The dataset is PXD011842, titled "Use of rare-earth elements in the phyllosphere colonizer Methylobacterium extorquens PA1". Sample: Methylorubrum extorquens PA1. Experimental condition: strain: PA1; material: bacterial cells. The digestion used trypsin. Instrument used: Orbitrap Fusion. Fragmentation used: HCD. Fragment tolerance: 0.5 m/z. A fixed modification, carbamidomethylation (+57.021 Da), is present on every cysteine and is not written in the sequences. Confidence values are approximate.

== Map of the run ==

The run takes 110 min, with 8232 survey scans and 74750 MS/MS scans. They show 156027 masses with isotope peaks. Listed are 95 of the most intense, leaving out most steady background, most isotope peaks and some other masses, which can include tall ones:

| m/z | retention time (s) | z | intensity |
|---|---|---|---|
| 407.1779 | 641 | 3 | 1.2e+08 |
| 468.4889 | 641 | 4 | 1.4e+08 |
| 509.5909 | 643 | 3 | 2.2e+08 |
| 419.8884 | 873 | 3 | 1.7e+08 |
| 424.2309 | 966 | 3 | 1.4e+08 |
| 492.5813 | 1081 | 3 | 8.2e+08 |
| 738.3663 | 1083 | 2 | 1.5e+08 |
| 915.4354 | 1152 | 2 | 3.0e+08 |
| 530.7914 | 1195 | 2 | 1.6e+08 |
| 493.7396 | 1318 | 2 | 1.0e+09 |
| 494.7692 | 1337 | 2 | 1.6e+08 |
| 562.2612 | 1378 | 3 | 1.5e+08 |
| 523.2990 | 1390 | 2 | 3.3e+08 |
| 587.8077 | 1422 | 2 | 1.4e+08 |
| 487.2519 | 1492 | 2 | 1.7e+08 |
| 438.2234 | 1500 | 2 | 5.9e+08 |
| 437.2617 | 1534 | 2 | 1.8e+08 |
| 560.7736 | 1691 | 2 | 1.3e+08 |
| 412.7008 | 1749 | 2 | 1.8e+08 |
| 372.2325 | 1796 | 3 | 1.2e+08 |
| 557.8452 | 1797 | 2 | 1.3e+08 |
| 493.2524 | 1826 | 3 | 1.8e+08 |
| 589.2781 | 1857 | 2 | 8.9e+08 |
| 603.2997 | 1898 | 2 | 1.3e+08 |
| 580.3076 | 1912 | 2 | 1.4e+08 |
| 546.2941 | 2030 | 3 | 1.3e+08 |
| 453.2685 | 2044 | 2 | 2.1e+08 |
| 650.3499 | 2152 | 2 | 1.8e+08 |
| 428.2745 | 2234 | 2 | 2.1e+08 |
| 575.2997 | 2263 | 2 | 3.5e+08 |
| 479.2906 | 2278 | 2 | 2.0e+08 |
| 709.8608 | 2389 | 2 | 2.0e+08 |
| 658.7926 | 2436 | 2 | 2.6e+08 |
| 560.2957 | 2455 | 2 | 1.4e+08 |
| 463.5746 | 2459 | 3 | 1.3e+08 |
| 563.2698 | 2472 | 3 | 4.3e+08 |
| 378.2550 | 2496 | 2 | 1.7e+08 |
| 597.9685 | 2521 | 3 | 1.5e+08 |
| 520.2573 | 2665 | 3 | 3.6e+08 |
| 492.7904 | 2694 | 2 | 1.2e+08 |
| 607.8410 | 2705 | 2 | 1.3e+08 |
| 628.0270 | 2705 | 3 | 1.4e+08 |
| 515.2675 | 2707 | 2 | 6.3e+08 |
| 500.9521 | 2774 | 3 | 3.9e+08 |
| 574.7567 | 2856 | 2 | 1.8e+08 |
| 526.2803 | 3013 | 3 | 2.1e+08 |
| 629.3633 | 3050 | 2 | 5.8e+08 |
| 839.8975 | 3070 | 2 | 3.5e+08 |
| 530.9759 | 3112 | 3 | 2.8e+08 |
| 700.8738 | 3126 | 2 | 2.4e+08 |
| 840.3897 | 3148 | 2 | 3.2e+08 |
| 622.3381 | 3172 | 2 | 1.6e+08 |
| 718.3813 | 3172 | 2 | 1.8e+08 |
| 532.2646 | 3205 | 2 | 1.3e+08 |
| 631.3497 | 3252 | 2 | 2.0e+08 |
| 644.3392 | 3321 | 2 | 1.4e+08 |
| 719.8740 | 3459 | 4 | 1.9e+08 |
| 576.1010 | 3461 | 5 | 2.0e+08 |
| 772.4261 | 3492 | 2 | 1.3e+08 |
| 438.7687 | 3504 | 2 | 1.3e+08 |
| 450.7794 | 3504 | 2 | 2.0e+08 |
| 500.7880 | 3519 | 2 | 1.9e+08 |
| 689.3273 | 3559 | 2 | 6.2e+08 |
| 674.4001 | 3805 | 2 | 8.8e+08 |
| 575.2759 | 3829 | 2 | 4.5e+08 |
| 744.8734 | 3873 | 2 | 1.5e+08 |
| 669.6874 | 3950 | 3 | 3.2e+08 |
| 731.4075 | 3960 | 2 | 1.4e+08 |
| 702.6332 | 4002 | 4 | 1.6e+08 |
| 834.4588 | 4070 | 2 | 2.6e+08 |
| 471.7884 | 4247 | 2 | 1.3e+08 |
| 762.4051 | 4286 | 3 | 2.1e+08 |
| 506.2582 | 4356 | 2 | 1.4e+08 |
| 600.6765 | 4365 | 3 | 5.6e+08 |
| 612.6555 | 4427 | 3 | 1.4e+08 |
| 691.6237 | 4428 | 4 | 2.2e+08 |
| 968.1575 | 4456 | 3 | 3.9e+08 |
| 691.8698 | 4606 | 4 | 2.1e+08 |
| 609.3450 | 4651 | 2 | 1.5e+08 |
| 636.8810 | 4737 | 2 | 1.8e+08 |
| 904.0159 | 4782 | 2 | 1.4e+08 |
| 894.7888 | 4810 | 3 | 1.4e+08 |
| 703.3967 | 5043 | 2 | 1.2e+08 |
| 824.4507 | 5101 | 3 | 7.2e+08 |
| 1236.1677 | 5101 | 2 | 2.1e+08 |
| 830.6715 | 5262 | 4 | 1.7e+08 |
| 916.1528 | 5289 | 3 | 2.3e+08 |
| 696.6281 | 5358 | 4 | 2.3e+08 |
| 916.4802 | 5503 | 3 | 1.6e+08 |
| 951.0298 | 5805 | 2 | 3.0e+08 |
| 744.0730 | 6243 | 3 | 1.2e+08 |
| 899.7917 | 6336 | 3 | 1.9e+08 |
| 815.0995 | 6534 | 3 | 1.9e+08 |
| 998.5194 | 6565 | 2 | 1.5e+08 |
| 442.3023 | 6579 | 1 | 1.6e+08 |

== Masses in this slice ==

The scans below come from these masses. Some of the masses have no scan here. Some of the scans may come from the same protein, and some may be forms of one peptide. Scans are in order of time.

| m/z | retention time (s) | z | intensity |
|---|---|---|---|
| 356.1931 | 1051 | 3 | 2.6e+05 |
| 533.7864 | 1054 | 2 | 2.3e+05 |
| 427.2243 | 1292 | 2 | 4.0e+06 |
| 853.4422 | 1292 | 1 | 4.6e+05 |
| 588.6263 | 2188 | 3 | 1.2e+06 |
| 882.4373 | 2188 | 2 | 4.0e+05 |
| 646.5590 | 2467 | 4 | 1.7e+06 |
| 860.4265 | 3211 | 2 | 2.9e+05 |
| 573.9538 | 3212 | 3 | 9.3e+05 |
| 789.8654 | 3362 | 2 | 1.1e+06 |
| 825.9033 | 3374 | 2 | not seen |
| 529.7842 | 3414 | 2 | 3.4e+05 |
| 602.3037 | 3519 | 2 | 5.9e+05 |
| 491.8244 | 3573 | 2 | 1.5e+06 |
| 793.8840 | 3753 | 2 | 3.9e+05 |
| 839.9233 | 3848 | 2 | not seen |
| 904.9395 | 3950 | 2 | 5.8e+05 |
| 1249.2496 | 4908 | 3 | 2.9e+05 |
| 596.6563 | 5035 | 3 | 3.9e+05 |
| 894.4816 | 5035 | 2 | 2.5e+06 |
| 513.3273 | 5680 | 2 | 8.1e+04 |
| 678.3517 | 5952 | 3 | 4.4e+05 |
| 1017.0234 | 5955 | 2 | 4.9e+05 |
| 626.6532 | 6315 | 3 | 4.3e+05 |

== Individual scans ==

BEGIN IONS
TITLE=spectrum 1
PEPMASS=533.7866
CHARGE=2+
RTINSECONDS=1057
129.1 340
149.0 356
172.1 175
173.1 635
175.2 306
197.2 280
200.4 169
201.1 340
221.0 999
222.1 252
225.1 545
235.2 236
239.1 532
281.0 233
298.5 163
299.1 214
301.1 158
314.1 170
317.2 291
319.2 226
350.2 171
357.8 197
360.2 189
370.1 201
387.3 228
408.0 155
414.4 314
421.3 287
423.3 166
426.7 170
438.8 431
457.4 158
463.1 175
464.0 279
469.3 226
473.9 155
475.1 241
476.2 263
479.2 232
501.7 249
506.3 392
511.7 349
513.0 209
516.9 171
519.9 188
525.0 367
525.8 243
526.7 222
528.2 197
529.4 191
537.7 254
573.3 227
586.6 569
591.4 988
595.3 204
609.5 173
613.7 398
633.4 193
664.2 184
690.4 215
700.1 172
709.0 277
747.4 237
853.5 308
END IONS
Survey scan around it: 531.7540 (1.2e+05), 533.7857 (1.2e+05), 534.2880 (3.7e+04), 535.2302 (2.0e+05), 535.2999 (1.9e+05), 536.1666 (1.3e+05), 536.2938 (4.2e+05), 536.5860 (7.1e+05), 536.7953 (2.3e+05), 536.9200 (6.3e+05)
What each peak is: 175.2 y1 | 197.2 b2-17 | 360.2 b3-17 | 476.2 y4 or b4 | 525.0 precursor-18^2 | 573.3 b5-18 or y5-18 | 591.4 y5 | 690.4 y6 or b6 | 853.5 y7
Proposed peptide: GRYVDVTTR (high, 95%)
Source protein: Enoyl-[acyl-carrier-protein] reductase [NADH] (fabI, A0A1S1PBD6, Methylorubrum extorquens)

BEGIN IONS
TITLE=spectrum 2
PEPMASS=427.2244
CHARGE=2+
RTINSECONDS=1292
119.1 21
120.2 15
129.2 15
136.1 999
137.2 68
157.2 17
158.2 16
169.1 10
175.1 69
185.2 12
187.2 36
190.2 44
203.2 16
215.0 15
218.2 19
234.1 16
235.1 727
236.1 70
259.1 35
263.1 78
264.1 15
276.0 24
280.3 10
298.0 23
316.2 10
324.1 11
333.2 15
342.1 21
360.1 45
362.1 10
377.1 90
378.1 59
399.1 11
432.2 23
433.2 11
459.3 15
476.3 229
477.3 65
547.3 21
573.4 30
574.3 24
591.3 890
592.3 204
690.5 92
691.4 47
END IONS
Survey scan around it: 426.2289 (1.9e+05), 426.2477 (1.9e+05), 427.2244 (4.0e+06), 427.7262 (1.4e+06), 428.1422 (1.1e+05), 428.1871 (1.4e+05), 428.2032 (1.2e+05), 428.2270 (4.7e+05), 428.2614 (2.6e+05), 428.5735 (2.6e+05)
What each peak is: 175.1 y1 | 235.1 a2 | 259.1 y2-17 | 263.1 b2 | 276.0 y2 | 377.1 y3 | 476.3 y4 | 573.4 y5-18 | 591.3 y5 | 592.3 y5 iso1 | 690.5 y6 | 691.4 y6 iso1
Proposed peptide: YVDVTTR (very high, 99%)
Source protein: Enoyl-[acyl-carrier-protein] reductase [NADH] (fabI, A0A1S1PBD6, Methylorubrum extorquens)

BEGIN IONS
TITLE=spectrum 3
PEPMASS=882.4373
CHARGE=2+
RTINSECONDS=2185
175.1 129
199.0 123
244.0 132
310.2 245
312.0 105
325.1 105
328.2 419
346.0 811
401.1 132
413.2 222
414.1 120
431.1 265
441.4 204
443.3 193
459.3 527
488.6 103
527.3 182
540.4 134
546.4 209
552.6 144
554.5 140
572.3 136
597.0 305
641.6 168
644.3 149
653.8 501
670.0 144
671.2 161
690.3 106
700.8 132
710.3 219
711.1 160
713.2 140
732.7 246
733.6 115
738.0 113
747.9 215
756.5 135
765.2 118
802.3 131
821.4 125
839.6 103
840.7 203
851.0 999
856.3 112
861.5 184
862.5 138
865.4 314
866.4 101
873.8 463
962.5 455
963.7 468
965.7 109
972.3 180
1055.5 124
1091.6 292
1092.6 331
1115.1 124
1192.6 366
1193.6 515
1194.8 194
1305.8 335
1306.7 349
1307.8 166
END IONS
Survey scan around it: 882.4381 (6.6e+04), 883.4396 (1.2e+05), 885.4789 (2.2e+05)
What each peak is: 175.1 y1 | 199.0 b2-18 | 328.2 b3-18 | 346.0 b3 | 459.3 b4 | 546.4 y5 | 572.3 b5 | 597.0 y11^2 | 653.8 y12^2 | 802.3 b7 | 861.5 y8 | 873.8 precursor-18^2 | 962.5 y9 | 1091.6 y10 | 1192.6 y11 | 1305.8 y12
Proposed peptide: ESEIITETEADTAAKR (very high, 99%)
Source protein: Putative flagellar FlbT family protein (TK0001_4874, A0A1P8QJ38, Methylorubrum extorquens)

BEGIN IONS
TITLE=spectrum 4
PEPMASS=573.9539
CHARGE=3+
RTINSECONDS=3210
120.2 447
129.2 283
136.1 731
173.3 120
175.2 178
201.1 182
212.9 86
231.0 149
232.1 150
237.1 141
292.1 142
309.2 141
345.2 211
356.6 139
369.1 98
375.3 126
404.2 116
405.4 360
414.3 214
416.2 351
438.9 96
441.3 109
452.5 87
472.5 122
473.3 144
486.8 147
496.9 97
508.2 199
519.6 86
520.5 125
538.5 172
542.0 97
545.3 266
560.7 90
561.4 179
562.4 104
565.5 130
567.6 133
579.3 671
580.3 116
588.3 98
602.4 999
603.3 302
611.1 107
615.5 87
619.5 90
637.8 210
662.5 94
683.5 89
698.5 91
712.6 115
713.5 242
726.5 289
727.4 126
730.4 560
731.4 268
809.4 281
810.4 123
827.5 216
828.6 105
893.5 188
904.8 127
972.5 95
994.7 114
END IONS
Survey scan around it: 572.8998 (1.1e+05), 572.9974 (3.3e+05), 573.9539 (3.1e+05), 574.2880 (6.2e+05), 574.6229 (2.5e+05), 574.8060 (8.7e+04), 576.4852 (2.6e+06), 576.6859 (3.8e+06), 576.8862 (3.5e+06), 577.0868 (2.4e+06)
What each peak is: 120.2 imm F | 136.1 imm Y | 173.3 y3^2 | 175.2 y1 | 232.1 y2 | 345.2 y3 | 405.4 b8-18^2 | 414.3 b8^2 | 416.2 y4 | 508.2 b5 | 545.3 y5 | 579.3 b6 | 580.3 b6 iso1 | 588.3 b11^2 | 602.4 y6 | 603.3 y6 iso1 | 726.5 b7 | 727.4 b7 iso1 | 730.4 y7 | 731.4 y7 iso1 | 809.4 b8-18 | 810.4 b8-18 iso1 | 827.5 b8 | 828.6 b8 iso1 | 893.5 y8 | 972.5 b9-18
Proposed peptide: HGAELAFTYQGEALGR (very high, 99%)
Source protein: Enoyl-[acyl-carrier-protein] reductase [NADH] (fabI, A0A1S1PBD6, Methylorubrum extorquens)

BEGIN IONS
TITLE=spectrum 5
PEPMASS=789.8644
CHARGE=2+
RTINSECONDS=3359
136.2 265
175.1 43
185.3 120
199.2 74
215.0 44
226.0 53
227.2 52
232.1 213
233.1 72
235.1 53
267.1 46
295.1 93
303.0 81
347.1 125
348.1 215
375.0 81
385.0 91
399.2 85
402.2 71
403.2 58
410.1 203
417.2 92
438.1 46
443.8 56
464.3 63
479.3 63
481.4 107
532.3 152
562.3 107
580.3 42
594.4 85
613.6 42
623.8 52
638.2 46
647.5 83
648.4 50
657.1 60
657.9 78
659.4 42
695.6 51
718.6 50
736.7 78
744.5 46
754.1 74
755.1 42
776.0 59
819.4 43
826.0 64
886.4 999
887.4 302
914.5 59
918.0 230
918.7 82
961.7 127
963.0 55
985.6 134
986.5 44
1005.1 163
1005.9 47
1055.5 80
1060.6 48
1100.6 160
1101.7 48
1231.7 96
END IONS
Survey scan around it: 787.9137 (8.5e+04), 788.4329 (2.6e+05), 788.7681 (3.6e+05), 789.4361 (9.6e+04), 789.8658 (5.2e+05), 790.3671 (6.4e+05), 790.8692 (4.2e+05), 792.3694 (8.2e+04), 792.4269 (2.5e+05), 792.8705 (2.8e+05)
What each peak is: 136.2 imm Y | 175.1 y1 | 185.3 b2 | 232.1 y2 | 347.1 y3 | 348.1 b3 | 443.8 y9^2 | 479.3 b4 | 532.3 y5 | 594.4 b5 | 647.5 y6 | 886.4 y9 | 887.4 y9 iso1 | 914.5 b9-18 | 985.6 y10 | 986.5 y10 iso1 | 1100.6 y11 | 1101.7 y11 iso1 | 1231.7 y12
Proposed peptide: LAYMDVPAADNAN(deam)GR (moderate, 75%); else LAYMDVPAADN(deam)ANGR (very low, 20%)
Source protein: Alpha/beta hydrolase (KEC54_17330, A0AAX3W9T6, Methylorubrum extorquens)

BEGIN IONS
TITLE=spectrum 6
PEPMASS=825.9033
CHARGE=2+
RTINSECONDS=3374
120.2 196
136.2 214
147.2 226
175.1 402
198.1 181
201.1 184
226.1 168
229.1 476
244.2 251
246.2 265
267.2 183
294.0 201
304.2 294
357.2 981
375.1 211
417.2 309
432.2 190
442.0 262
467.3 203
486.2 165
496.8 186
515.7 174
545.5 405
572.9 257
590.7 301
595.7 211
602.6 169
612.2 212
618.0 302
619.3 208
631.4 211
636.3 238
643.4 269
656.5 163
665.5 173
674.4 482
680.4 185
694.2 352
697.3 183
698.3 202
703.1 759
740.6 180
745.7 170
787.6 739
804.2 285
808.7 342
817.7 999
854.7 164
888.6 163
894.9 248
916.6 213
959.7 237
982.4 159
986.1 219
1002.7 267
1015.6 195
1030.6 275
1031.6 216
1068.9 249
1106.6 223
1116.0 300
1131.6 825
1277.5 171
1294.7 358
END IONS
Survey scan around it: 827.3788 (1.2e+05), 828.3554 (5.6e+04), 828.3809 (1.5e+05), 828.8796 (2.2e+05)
What each peak is: 136.2 imm Y | 175.1 y1 | 201.1 a2 | 229.1 b2 | 304.2 y2 | 357.2 b3 | 417.2 y3 | 545.5 y4 | 656.5 y5-18 | 674.4 y5 | 787.6 y6 | 916.6 y7 | 1030.6 y8 | 1031.6 y8 iso1 | 1106.6 b9 | 1131.6 y9 | 1294.7 y10
Proposed peptide: VEQYTNELEQIER (very high, 99%)
Source protein: ATPase (KEC54_26520, A0AAX3WGS0, Methylorubrum extorquens)

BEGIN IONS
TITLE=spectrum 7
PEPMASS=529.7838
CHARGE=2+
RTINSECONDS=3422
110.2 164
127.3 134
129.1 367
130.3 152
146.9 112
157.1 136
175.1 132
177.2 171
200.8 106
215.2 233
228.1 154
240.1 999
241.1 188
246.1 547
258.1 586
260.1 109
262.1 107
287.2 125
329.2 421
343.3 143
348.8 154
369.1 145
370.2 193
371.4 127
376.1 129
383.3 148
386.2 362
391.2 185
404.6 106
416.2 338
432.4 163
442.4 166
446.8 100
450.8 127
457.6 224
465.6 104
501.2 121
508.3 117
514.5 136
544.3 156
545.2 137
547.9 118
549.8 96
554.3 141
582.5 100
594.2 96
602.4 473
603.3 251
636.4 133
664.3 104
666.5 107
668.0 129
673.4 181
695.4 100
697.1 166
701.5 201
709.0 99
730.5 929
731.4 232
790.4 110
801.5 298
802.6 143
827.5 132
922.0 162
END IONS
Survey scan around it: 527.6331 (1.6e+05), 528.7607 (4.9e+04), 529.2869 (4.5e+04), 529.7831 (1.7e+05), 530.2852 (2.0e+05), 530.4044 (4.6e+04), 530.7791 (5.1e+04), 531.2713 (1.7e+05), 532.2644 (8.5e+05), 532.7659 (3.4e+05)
What each peak is: 157.1 y1-18 | 175.1 y1 | 228.1 y2-18 | 240.1 b2-18 | 246.1 y2 | 258.1 b2 | 329.2 b3 | 386.2 b4 | 432.4 y4 | 514.5 b6 | 602.4 y6 | 603.3 y6 iso1 | 673.4 y7 | 730.5 y8 | 731.4 y8 iso1 | 801.5 y9 | 802.6 y9 iso1
Proposed peptide: (carb)-TLAGAGIADAR (high, 90%)
Source protein: Enoyl-[acyl-carrier-protein] reductase [NADH] (fabI, A0A1S1PBD6, Methylorubrum extorquens)

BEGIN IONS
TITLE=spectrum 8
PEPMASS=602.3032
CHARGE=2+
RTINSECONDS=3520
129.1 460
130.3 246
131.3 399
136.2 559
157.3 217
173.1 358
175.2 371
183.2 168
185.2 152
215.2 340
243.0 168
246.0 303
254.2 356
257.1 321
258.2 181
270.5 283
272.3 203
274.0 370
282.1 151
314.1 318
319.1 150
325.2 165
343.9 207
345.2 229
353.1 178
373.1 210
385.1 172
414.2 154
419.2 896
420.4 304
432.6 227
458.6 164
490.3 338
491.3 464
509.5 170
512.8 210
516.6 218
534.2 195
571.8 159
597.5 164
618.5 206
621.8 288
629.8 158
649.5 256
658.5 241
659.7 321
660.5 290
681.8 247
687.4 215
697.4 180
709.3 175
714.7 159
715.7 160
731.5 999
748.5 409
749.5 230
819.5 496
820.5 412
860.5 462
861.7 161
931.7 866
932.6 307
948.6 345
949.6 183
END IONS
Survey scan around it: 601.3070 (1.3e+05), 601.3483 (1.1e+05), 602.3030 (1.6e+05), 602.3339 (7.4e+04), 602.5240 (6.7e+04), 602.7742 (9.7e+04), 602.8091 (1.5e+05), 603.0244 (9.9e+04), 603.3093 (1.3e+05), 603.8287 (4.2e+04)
What each peak is: 157.3 y1-18 | 175.2 y1 | 325.2 y5^2 | 419.2 y3 | 420.4 y3 iso1 | 534.2 y4 | 649.5 y5 | 748.5 y6 | 749.5 y6 iso1 | 819.5 y7 | 948.6 y8 | 949.6 y8 iso1
Proposed peptide: AAIEAVDDPFR (very high, 99%)
Source protein: ATP12 ATPase (Mchl_0324, B7KYY8, Methylorubrum extorquens)

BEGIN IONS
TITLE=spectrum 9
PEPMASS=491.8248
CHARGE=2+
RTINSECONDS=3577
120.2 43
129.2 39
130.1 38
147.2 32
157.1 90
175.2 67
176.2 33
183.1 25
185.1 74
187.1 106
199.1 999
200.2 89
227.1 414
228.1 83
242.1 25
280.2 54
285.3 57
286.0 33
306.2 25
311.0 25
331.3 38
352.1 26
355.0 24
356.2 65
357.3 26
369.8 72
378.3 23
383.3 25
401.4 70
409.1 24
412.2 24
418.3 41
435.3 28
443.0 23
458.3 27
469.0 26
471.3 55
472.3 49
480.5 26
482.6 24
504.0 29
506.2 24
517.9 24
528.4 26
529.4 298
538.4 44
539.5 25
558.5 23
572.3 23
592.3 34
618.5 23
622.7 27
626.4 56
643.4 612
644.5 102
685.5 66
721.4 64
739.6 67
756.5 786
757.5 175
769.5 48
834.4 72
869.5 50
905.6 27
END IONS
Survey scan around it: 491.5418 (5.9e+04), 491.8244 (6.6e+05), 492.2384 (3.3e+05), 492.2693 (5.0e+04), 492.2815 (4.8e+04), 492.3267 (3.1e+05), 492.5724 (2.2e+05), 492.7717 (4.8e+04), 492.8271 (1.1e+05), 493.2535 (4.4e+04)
What each peak is: 157.1 y1-18 | 175.2 y1 | 199.1 a2 | 227.1 b2 | 383.3 y3-18 | 401.4 y3 | 529.4 y5 | 626.4 y6-17 | 643.4 y6 | 644.5 y6 iso1 | 756.5 y7 | 757.5 y7 iso1 | 869.5 y8
Proposed peptide: LIINGALIR (very high, 98%)
Source protein: Putative flagellar FlbT family protein (TK0001_4874, A0A1P8QJ38, Methylorubrum extorquens)

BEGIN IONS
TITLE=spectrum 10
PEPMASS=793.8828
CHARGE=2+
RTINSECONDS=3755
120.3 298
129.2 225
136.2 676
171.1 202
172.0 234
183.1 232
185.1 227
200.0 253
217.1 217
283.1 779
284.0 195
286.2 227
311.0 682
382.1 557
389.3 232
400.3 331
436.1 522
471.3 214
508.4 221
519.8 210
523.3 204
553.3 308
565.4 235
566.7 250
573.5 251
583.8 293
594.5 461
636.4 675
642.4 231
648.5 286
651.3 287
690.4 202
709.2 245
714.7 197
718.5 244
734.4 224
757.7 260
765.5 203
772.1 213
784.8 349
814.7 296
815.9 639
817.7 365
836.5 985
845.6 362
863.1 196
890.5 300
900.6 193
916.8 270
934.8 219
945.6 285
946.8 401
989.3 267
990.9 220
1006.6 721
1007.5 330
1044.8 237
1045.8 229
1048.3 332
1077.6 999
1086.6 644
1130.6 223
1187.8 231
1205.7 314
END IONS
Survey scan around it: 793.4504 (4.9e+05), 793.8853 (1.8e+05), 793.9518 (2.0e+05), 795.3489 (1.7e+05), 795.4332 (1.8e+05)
What each peak is: 136.2 imm Y | 283.1 a2 | 311.0 b2 | 382.1 b3 | 436.1 y4 | 565.4 y5 | 636.4 y6 | 734.4 b7-17 | 765.5 y7 | 784.8 precursor-18^2 | 836.5 y8 | 1006.6 y10 | 1007.5 y10 iso1 | 1077.6 y11 | 1205.7 y12
Proposed peptide: FYAQAGLAEAEGGFR (very high, 99%)
Source protein: ATP12 ATPase (Mchl_0324, B7KYY8, Methylorubrum extorquens)

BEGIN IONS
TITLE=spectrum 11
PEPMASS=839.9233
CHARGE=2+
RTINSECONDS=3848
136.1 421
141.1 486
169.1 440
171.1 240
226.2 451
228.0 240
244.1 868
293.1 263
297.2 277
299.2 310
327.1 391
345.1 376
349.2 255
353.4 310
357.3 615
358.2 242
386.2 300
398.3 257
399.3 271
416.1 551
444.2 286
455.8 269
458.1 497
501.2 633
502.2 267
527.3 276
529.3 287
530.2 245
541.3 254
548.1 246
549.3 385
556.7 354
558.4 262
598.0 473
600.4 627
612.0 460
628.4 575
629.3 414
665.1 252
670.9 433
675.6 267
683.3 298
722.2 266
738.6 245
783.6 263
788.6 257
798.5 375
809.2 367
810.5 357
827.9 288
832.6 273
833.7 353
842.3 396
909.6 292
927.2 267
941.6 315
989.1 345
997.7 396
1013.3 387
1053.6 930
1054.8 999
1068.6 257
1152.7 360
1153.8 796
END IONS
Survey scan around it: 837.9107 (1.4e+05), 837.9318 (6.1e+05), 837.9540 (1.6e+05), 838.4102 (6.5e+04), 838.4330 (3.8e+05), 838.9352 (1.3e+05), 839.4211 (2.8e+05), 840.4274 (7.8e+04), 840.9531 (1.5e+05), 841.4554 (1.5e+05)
What each peak is: -
Proposed peptide: not identified

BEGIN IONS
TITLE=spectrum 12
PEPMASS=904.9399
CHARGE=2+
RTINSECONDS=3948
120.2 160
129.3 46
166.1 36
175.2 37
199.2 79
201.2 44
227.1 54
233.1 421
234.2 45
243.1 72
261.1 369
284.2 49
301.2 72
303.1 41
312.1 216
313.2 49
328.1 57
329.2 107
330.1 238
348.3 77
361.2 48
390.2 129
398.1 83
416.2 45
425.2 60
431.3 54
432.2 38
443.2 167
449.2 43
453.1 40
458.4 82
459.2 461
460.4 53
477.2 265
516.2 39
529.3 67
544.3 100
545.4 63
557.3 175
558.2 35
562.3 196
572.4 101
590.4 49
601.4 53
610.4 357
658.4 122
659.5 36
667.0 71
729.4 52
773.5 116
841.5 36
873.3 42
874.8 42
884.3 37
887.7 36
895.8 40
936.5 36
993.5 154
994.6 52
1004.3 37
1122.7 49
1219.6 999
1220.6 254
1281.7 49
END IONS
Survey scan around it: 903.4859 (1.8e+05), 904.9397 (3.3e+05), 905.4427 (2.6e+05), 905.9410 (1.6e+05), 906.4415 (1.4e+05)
What each peak is: 175.2 y1 | 233.1 a2 | 243.1 b2-18 | 261.1 b2 | 361.2 y3 | 390.2 b3 | 443.2 y4-17 | 449.2 a4 | 459.2 b4-18 | 477.2 b4 | 557.3 y5 | 558.2 y5 iso1 | 572.4 b5-18 | 590.4 b5 | 610.4 y11^2 | 658.4 y6 | 667.0 y12^2 | 773.5 y7 | 873.3 b8 | 936.5 y8 | 993.5 y9 | 994.6 y9 iso1 | 1122.7 y10 | 1219.6 y11 | 1220.6 y11 iso1
Proposed peptide: FIESLPEGYDTPVGER (very high, 99%)
Source protein: Putative ABC transporter, fused ATPase and permease domains (TK0001_0460, A0A2N9AIN0, Methylorubrum extorquens)

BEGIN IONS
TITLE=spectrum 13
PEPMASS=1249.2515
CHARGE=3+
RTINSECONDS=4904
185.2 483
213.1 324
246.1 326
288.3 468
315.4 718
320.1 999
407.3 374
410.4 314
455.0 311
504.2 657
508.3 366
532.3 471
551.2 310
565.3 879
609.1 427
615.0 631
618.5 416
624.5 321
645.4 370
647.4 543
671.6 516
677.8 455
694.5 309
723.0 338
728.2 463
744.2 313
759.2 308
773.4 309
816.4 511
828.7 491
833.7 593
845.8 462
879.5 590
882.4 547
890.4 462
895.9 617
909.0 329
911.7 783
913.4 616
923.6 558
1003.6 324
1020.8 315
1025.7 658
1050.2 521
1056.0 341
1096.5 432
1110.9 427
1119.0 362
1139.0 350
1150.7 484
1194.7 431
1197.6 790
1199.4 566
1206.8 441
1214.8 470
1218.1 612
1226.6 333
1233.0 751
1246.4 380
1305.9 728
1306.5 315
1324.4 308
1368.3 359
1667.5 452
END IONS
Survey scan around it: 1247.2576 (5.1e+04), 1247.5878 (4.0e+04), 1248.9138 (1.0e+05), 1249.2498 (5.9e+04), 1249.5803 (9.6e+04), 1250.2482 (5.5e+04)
What each peak is: -
Proposed peptide: no peptide assigned

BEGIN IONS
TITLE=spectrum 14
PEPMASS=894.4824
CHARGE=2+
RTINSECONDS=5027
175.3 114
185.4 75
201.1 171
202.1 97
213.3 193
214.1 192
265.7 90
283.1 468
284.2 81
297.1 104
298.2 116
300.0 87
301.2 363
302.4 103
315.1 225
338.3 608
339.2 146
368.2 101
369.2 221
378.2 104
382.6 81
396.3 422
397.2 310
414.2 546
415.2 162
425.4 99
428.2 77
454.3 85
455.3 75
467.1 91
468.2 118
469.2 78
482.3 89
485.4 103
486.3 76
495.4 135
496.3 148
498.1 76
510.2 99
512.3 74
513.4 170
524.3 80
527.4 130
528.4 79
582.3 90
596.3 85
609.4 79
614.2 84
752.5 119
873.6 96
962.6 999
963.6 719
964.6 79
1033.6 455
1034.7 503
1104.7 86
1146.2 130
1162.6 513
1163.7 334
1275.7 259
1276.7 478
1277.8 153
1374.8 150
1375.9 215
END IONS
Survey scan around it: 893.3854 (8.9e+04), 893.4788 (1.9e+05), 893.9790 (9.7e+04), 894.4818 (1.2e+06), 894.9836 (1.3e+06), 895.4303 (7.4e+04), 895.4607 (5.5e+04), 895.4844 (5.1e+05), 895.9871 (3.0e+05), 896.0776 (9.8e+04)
What each peak is: 175.3 y1 | 214.1 b2 | 283.1 b3-18 | 301.2 b3 | 338.3 y2 | 396.3 b4-18 | 414.2 b4 | 415.2 b4 iso1 | 485.4 a5 | 495.4 b5-18 | 496.3 b5-17 | 513.4 b5 | 582.3 y4 | 609.4 b6-17 | 752.5 y6 | 962.6 y8 | 963.6 y8 iso1 | 1033.6 y9 | 1162.6 y10 | 1163.7 y10 iso1 | 1275.7 y11 | 1374.8 y12
Proposed peptide: VNSLVLEAPIGLEDYR (very high, 99%)
Source protein: Alpha/beta hydrolase (KEC54_17330, A0AAX3W9T6, Methylorubrum extorquens)

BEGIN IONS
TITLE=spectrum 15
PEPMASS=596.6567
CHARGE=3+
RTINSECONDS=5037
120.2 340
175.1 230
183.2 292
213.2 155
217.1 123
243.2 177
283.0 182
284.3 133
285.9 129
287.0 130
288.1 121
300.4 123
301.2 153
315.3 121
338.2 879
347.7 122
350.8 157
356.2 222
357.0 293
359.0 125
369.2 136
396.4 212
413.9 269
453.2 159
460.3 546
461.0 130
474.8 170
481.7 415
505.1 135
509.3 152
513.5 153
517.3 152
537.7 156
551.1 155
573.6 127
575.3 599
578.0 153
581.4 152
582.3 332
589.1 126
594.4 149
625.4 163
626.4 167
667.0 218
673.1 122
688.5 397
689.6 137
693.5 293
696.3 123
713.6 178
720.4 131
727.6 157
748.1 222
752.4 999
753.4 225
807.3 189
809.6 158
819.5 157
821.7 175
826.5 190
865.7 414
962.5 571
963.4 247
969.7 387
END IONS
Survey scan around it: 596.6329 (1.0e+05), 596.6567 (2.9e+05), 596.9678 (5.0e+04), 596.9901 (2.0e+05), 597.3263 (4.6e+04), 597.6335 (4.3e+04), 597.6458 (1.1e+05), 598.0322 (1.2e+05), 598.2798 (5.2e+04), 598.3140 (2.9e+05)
Same neutral mass as scan 14, at another charge and at about the same time. The peaks in common include scan 14's b3, b5, y1, y2, y4, y6 and y8.
What each peak is: 175.1 y1 | 301.2 b3 | 338.2 y2 | 413.9 b8^2 | 453.2 y3 | 481.7 y8^2 | 513.5 b5 | 517.3 y9^2 | 582.3 y4 | 626.4 b6 | 752.4 y6 | 753.4 y6 iso1 | 826.5 b8 | 962.5 y8 | 963.4 y8 iso1
Proposed peptide: VNSLVLEAPIGLEDYR (very high, 99%)
Source protein: Alpha/beta hydrolase (KEC54_17330, A0AAX3W9T6, Methylorubrum extorquens)

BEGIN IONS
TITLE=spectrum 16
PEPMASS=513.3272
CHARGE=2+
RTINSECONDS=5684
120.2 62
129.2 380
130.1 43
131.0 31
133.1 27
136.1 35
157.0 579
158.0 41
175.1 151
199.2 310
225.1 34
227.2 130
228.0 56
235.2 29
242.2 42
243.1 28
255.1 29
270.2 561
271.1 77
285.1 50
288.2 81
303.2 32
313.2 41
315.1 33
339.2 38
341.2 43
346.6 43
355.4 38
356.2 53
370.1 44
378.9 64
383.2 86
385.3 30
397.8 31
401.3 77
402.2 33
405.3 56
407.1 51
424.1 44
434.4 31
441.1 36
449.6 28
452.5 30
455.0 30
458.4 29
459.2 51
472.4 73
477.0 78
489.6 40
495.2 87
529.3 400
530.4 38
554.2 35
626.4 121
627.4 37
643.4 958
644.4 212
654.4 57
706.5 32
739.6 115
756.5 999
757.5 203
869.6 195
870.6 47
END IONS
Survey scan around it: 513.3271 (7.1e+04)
Relative to scan 9, this peptide measures about 43.00 Da heavier. Shared peaks include that scan's y1, y3, y5, y6, y7 and y8. Shifted by that mass: scan 9's b2 to 270.2.
What each peak is: 129.2 a1 | 157.0 b1 | 175.1 y1 | 242.2 a2 | 270.2 b2 | 288.2 y2 | 383.2 b3 | 401.3 y3 | 472.4 y4 | 529.3 y5 | 530.4 y5 iso1 | 554.2 b5 | 626.4 y6-17 | 627.4 y6-17 iso1 | 643.4 y6 | 644.4 y6 iso1 | 739.6 y7-17 | 756.5 y7 | 757.5 y7 iso1 | 869.6 y8 | 870.6 y8 iso1
Proposed peptide: (carb)-LIINGALIR (high, 85%); else anything else (very low, 15%)
Source protein: Putative flagellar FlbT family protein (TK0001_4874, A0A1P8QJ38, Methylorubrum extorquens)

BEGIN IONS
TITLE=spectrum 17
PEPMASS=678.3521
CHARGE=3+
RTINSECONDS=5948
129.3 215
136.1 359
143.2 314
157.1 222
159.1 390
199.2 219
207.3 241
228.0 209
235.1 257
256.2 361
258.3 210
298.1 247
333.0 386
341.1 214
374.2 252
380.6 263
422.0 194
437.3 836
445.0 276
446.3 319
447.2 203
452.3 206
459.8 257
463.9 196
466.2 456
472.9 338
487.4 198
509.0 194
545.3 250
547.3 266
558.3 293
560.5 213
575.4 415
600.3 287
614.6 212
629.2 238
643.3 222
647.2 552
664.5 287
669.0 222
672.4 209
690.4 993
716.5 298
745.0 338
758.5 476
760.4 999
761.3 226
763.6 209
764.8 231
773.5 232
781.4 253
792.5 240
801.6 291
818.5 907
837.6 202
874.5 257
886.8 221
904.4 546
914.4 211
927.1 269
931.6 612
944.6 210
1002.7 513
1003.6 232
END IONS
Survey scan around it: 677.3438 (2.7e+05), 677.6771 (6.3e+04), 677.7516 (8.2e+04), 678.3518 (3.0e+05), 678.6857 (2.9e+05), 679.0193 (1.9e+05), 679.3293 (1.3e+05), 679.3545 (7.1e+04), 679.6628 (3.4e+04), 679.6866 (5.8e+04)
What each peak is: 136.1 imm Y | 157.1 y1-18 | 159.1 b2 | 256.2 b3 | 333.0 y3 | 446.3 y4 | 459.8 b9^2 | 545.3 b6 | 558.3 y10^2 or y5-17 | 575.4 y5 | 690.4 y6 | 745.0 y13^2 | 818.5 y7 | 931.6 y8 | 1002.7 y9 | 1003.6 y9 iso1
Proposed peptide: ASPSMAPYILAIQDELSAR (very high, 99%)
Source protein: Putative flagellar FlbT family protein (TK0001_4874, A0A1P8QJ38, Methylorubrum extorquens)

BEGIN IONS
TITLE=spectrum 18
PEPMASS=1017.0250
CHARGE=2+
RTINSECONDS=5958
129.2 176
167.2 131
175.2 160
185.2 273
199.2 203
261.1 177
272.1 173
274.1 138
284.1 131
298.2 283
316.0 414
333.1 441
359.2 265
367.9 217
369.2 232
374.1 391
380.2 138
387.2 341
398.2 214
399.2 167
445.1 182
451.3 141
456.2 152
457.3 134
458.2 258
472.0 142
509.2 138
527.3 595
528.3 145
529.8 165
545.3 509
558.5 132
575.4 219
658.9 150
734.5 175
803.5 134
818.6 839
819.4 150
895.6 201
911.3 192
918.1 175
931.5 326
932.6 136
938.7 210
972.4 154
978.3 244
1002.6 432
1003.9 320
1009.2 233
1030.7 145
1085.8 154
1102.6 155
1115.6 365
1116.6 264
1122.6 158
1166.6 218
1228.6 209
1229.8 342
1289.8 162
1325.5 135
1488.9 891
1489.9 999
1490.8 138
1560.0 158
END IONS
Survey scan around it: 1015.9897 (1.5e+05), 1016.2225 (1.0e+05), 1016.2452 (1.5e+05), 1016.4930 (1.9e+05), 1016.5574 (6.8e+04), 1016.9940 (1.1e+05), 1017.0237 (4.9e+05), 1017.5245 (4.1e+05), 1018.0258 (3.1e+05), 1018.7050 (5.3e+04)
The same neutral mass as scan 17, at another charge and at about the same time. The peaks in common include scan 17's b6, y3, y5, y7, y8 and y9.
What each peak is: 175.2 y1 | 333.1 y3 | 456.2 b5-18 | 527.3 b6-18 | 528.3 b6-18 iso1 | 545.3 b6 | 558.5 y10^2 | 575.4 y5 | 818.6 y7 | 819.4 y7 iso1 | 931.5 y8 | 932.6 y8 iso1 | 1002.6 y9 | 1102.6 b11 | 1115.6 y10 | 1116.6 y10 iso1 | 1488.9 y13 | 1489.9 y13 iso1 | 1560.0 y14
Proposed peptide: ASPSMAPYILAIQDELSAR (very high, 99%)
Source protein: Putative flagellar FlbT family protein (TK0001_4874, A0A1P8QJ38, Methylorubrum extorquens)

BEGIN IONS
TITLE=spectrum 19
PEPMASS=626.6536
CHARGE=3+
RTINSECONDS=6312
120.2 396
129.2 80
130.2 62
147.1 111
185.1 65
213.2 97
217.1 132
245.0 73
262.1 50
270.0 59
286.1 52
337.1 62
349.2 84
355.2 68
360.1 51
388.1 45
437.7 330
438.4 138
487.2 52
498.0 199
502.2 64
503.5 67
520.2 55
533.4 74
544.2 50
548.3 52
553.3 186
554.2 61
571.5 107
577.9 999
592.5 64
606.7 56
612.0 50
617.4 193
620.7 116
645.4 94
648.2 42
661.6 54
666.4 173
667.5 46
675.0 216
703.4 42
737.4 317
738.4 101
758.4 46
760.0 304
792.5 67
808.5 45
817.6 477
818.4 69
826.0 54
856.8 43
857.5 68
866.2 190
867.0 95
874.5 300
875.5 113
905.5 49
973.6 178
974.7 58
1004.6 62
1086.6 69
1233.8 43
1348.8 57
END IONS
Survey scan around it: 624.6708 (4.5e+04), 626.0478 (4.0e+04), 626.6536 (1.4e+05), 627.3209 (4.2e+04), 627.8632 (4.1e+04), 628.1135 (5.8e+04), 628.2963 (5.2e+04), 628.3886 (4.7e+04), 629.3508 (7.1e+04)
What each peak is: 120.2 imm F | 129.2 y1-18 | 147.1 y1 | 217.1 a2 | 262.1 y2 | 349.2 y3 | 360.1 b3 | 437.7 y8^2 | 487.2 y9^2 | 553.3 y5 | 554.2 y5 iso1 | 571.5 b10^2 | 577.9 y16^3 | 617.4 y11^2 or a6 | 620.7 precursor-18^3 | 645.4 b6 | 666.4 y6 | 667.5 y6 iso1 | 675.0 y12^2 | 737.4 y7 | 738.4 y7 iso1 | 760.0 y14^2 | 792.5 b7 | 817.6 y15^2 | 866.2 y16^2 | 874.5 y8 | 875.5 y8 iso1 | 905.5 b8 | 973.6 y9 | 974.7 y9 iso1 | 1004.6 b9 | 1086.6 y10 | 1233.8 y11 | 1348.8 y12
Proposed peptide: FPDGIDFIVHAIGFSDK (very high, 99%)
Source protein: Enoyl-[acyl-carrier-protein] reductase [NADH] (fabI, A0A1S1PBD6, Methylorubrum extorquens)

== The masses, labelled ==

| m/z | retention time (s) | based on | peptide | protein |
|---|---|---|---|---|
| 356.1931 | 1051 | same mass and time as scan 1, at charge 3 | GRYVDVTTR | fabI |
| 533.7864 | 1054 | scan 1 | GRYVDVTTR | fabI |
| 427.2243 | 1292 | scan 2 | YVDVTTR | fabI |
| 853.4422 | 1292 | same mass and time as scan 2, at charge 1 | YVDVTTR | fabI |
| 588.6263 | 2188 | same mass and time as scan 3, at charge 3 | ESEIITETEADTAAKR | Putative flagellar FlbT family protein (A0A1P8QJ38) |
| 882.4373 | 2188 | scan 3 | ESEIITETEADTAAKR | Putative flagellar FlbT family protein (A0A1P8QJ38) |
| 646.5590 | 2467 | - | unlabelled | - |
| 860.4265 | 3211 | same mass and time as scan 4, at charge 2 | HGAELAFTYQGEALGR | fabI |
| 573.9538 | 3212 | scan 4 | HGAELAFTYQGEALGR | fabI |
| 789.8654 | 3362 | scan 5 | LAYMDVPAADNAN(deam)GR (site uncertain) | Alpha/beta hydrolase (A0AAX3W9T6) |
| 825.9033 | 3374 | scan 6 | VEQYTNELEQIER | ATPase (A0AAX3WGS0) |
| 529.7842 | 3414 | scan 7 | (carb)-TLAGAGIADAR | fabI |
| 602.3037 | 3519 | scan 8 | AAIEAVDDPFR | ATP12 ATPase (B7KYY8) |
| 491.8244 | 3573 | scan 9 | LIINGALIR | Putative flagellar FlbT family protein (A0A1P8QJ38) |
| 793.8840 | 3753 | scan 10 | FYAQAGLAEAEGGFR | ATP12 ATPase (B7KYY8) |
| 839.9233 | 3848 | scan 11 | unlabelled | - |
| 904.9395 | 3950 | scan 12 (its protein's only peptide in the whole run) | FIESLPEGYDTPVGER | Putative ABC transporter, fused ATPase and permease domains (A0A2N9AIN0) (rests on one peptide) |
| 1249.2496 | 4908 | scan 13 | unlabelled | - |
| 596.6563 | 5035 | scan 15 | VNSLVLEAPIGLEDYR | Alpha/beta hydrolase (A0AAX3W9T6) |
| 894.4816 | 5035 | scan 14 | VNSLVLEAPIGLEDYR | Alpha/beta hydrolase (A0AAX3W9T6) |
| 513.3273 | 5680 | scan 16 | (carb)-LIINGALIR | Putative flagellar FlbT family protein (A0A1P8QJ38) |
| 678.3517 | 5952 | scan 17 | ASPSMAPYILAIQDELSAR | Putative flagellar FlbT family protein (A0A1P8QJ38) |
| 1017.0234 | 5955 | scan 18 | ASPSMAPYILAIQDELSAR | Putative flagellar FlbT family protein (A0A1P8QJ38) |
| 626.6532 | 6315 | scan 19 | FPDGIDFIVHAIGFSDK | fabI |

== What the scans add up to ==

- Scans 1, 2, 4, 7 and 19: 5 peptides of Enoyl-[acyl-carrier-protein] reductase [NADH] (fabI, A0A1S1PBD6, Methylorubrum extorquens). These scans cover residues 32-47, 83-99, 104-112 and 196-206 of its 276 residues.
- Scans 3, 9, 16, 17 and 18: 3 peptides of Putative flagellar FlbT family protein (TK0001_4874, A0A1P8QJ38, Methylorubrum extorquens). These scans cover residues 13-21, 40-55 and 86-104 of its 138 residues.
- Scans 5, 14 and 15: 2 peptides of Alpha/beta hydrolase (KEC54_17330, A0AAX3W9T6, Methylorubrum extorquens). These scans cover residues 60-74 and 165-180 of its 339 residues.
- Scans 8 and 10: 2 peptides of ATP12 ATPase (Mchl_0324, B7KYY8, Methylorubrum extorquens). These scans cover residues 40-54 and 184-194 of its 267 residues.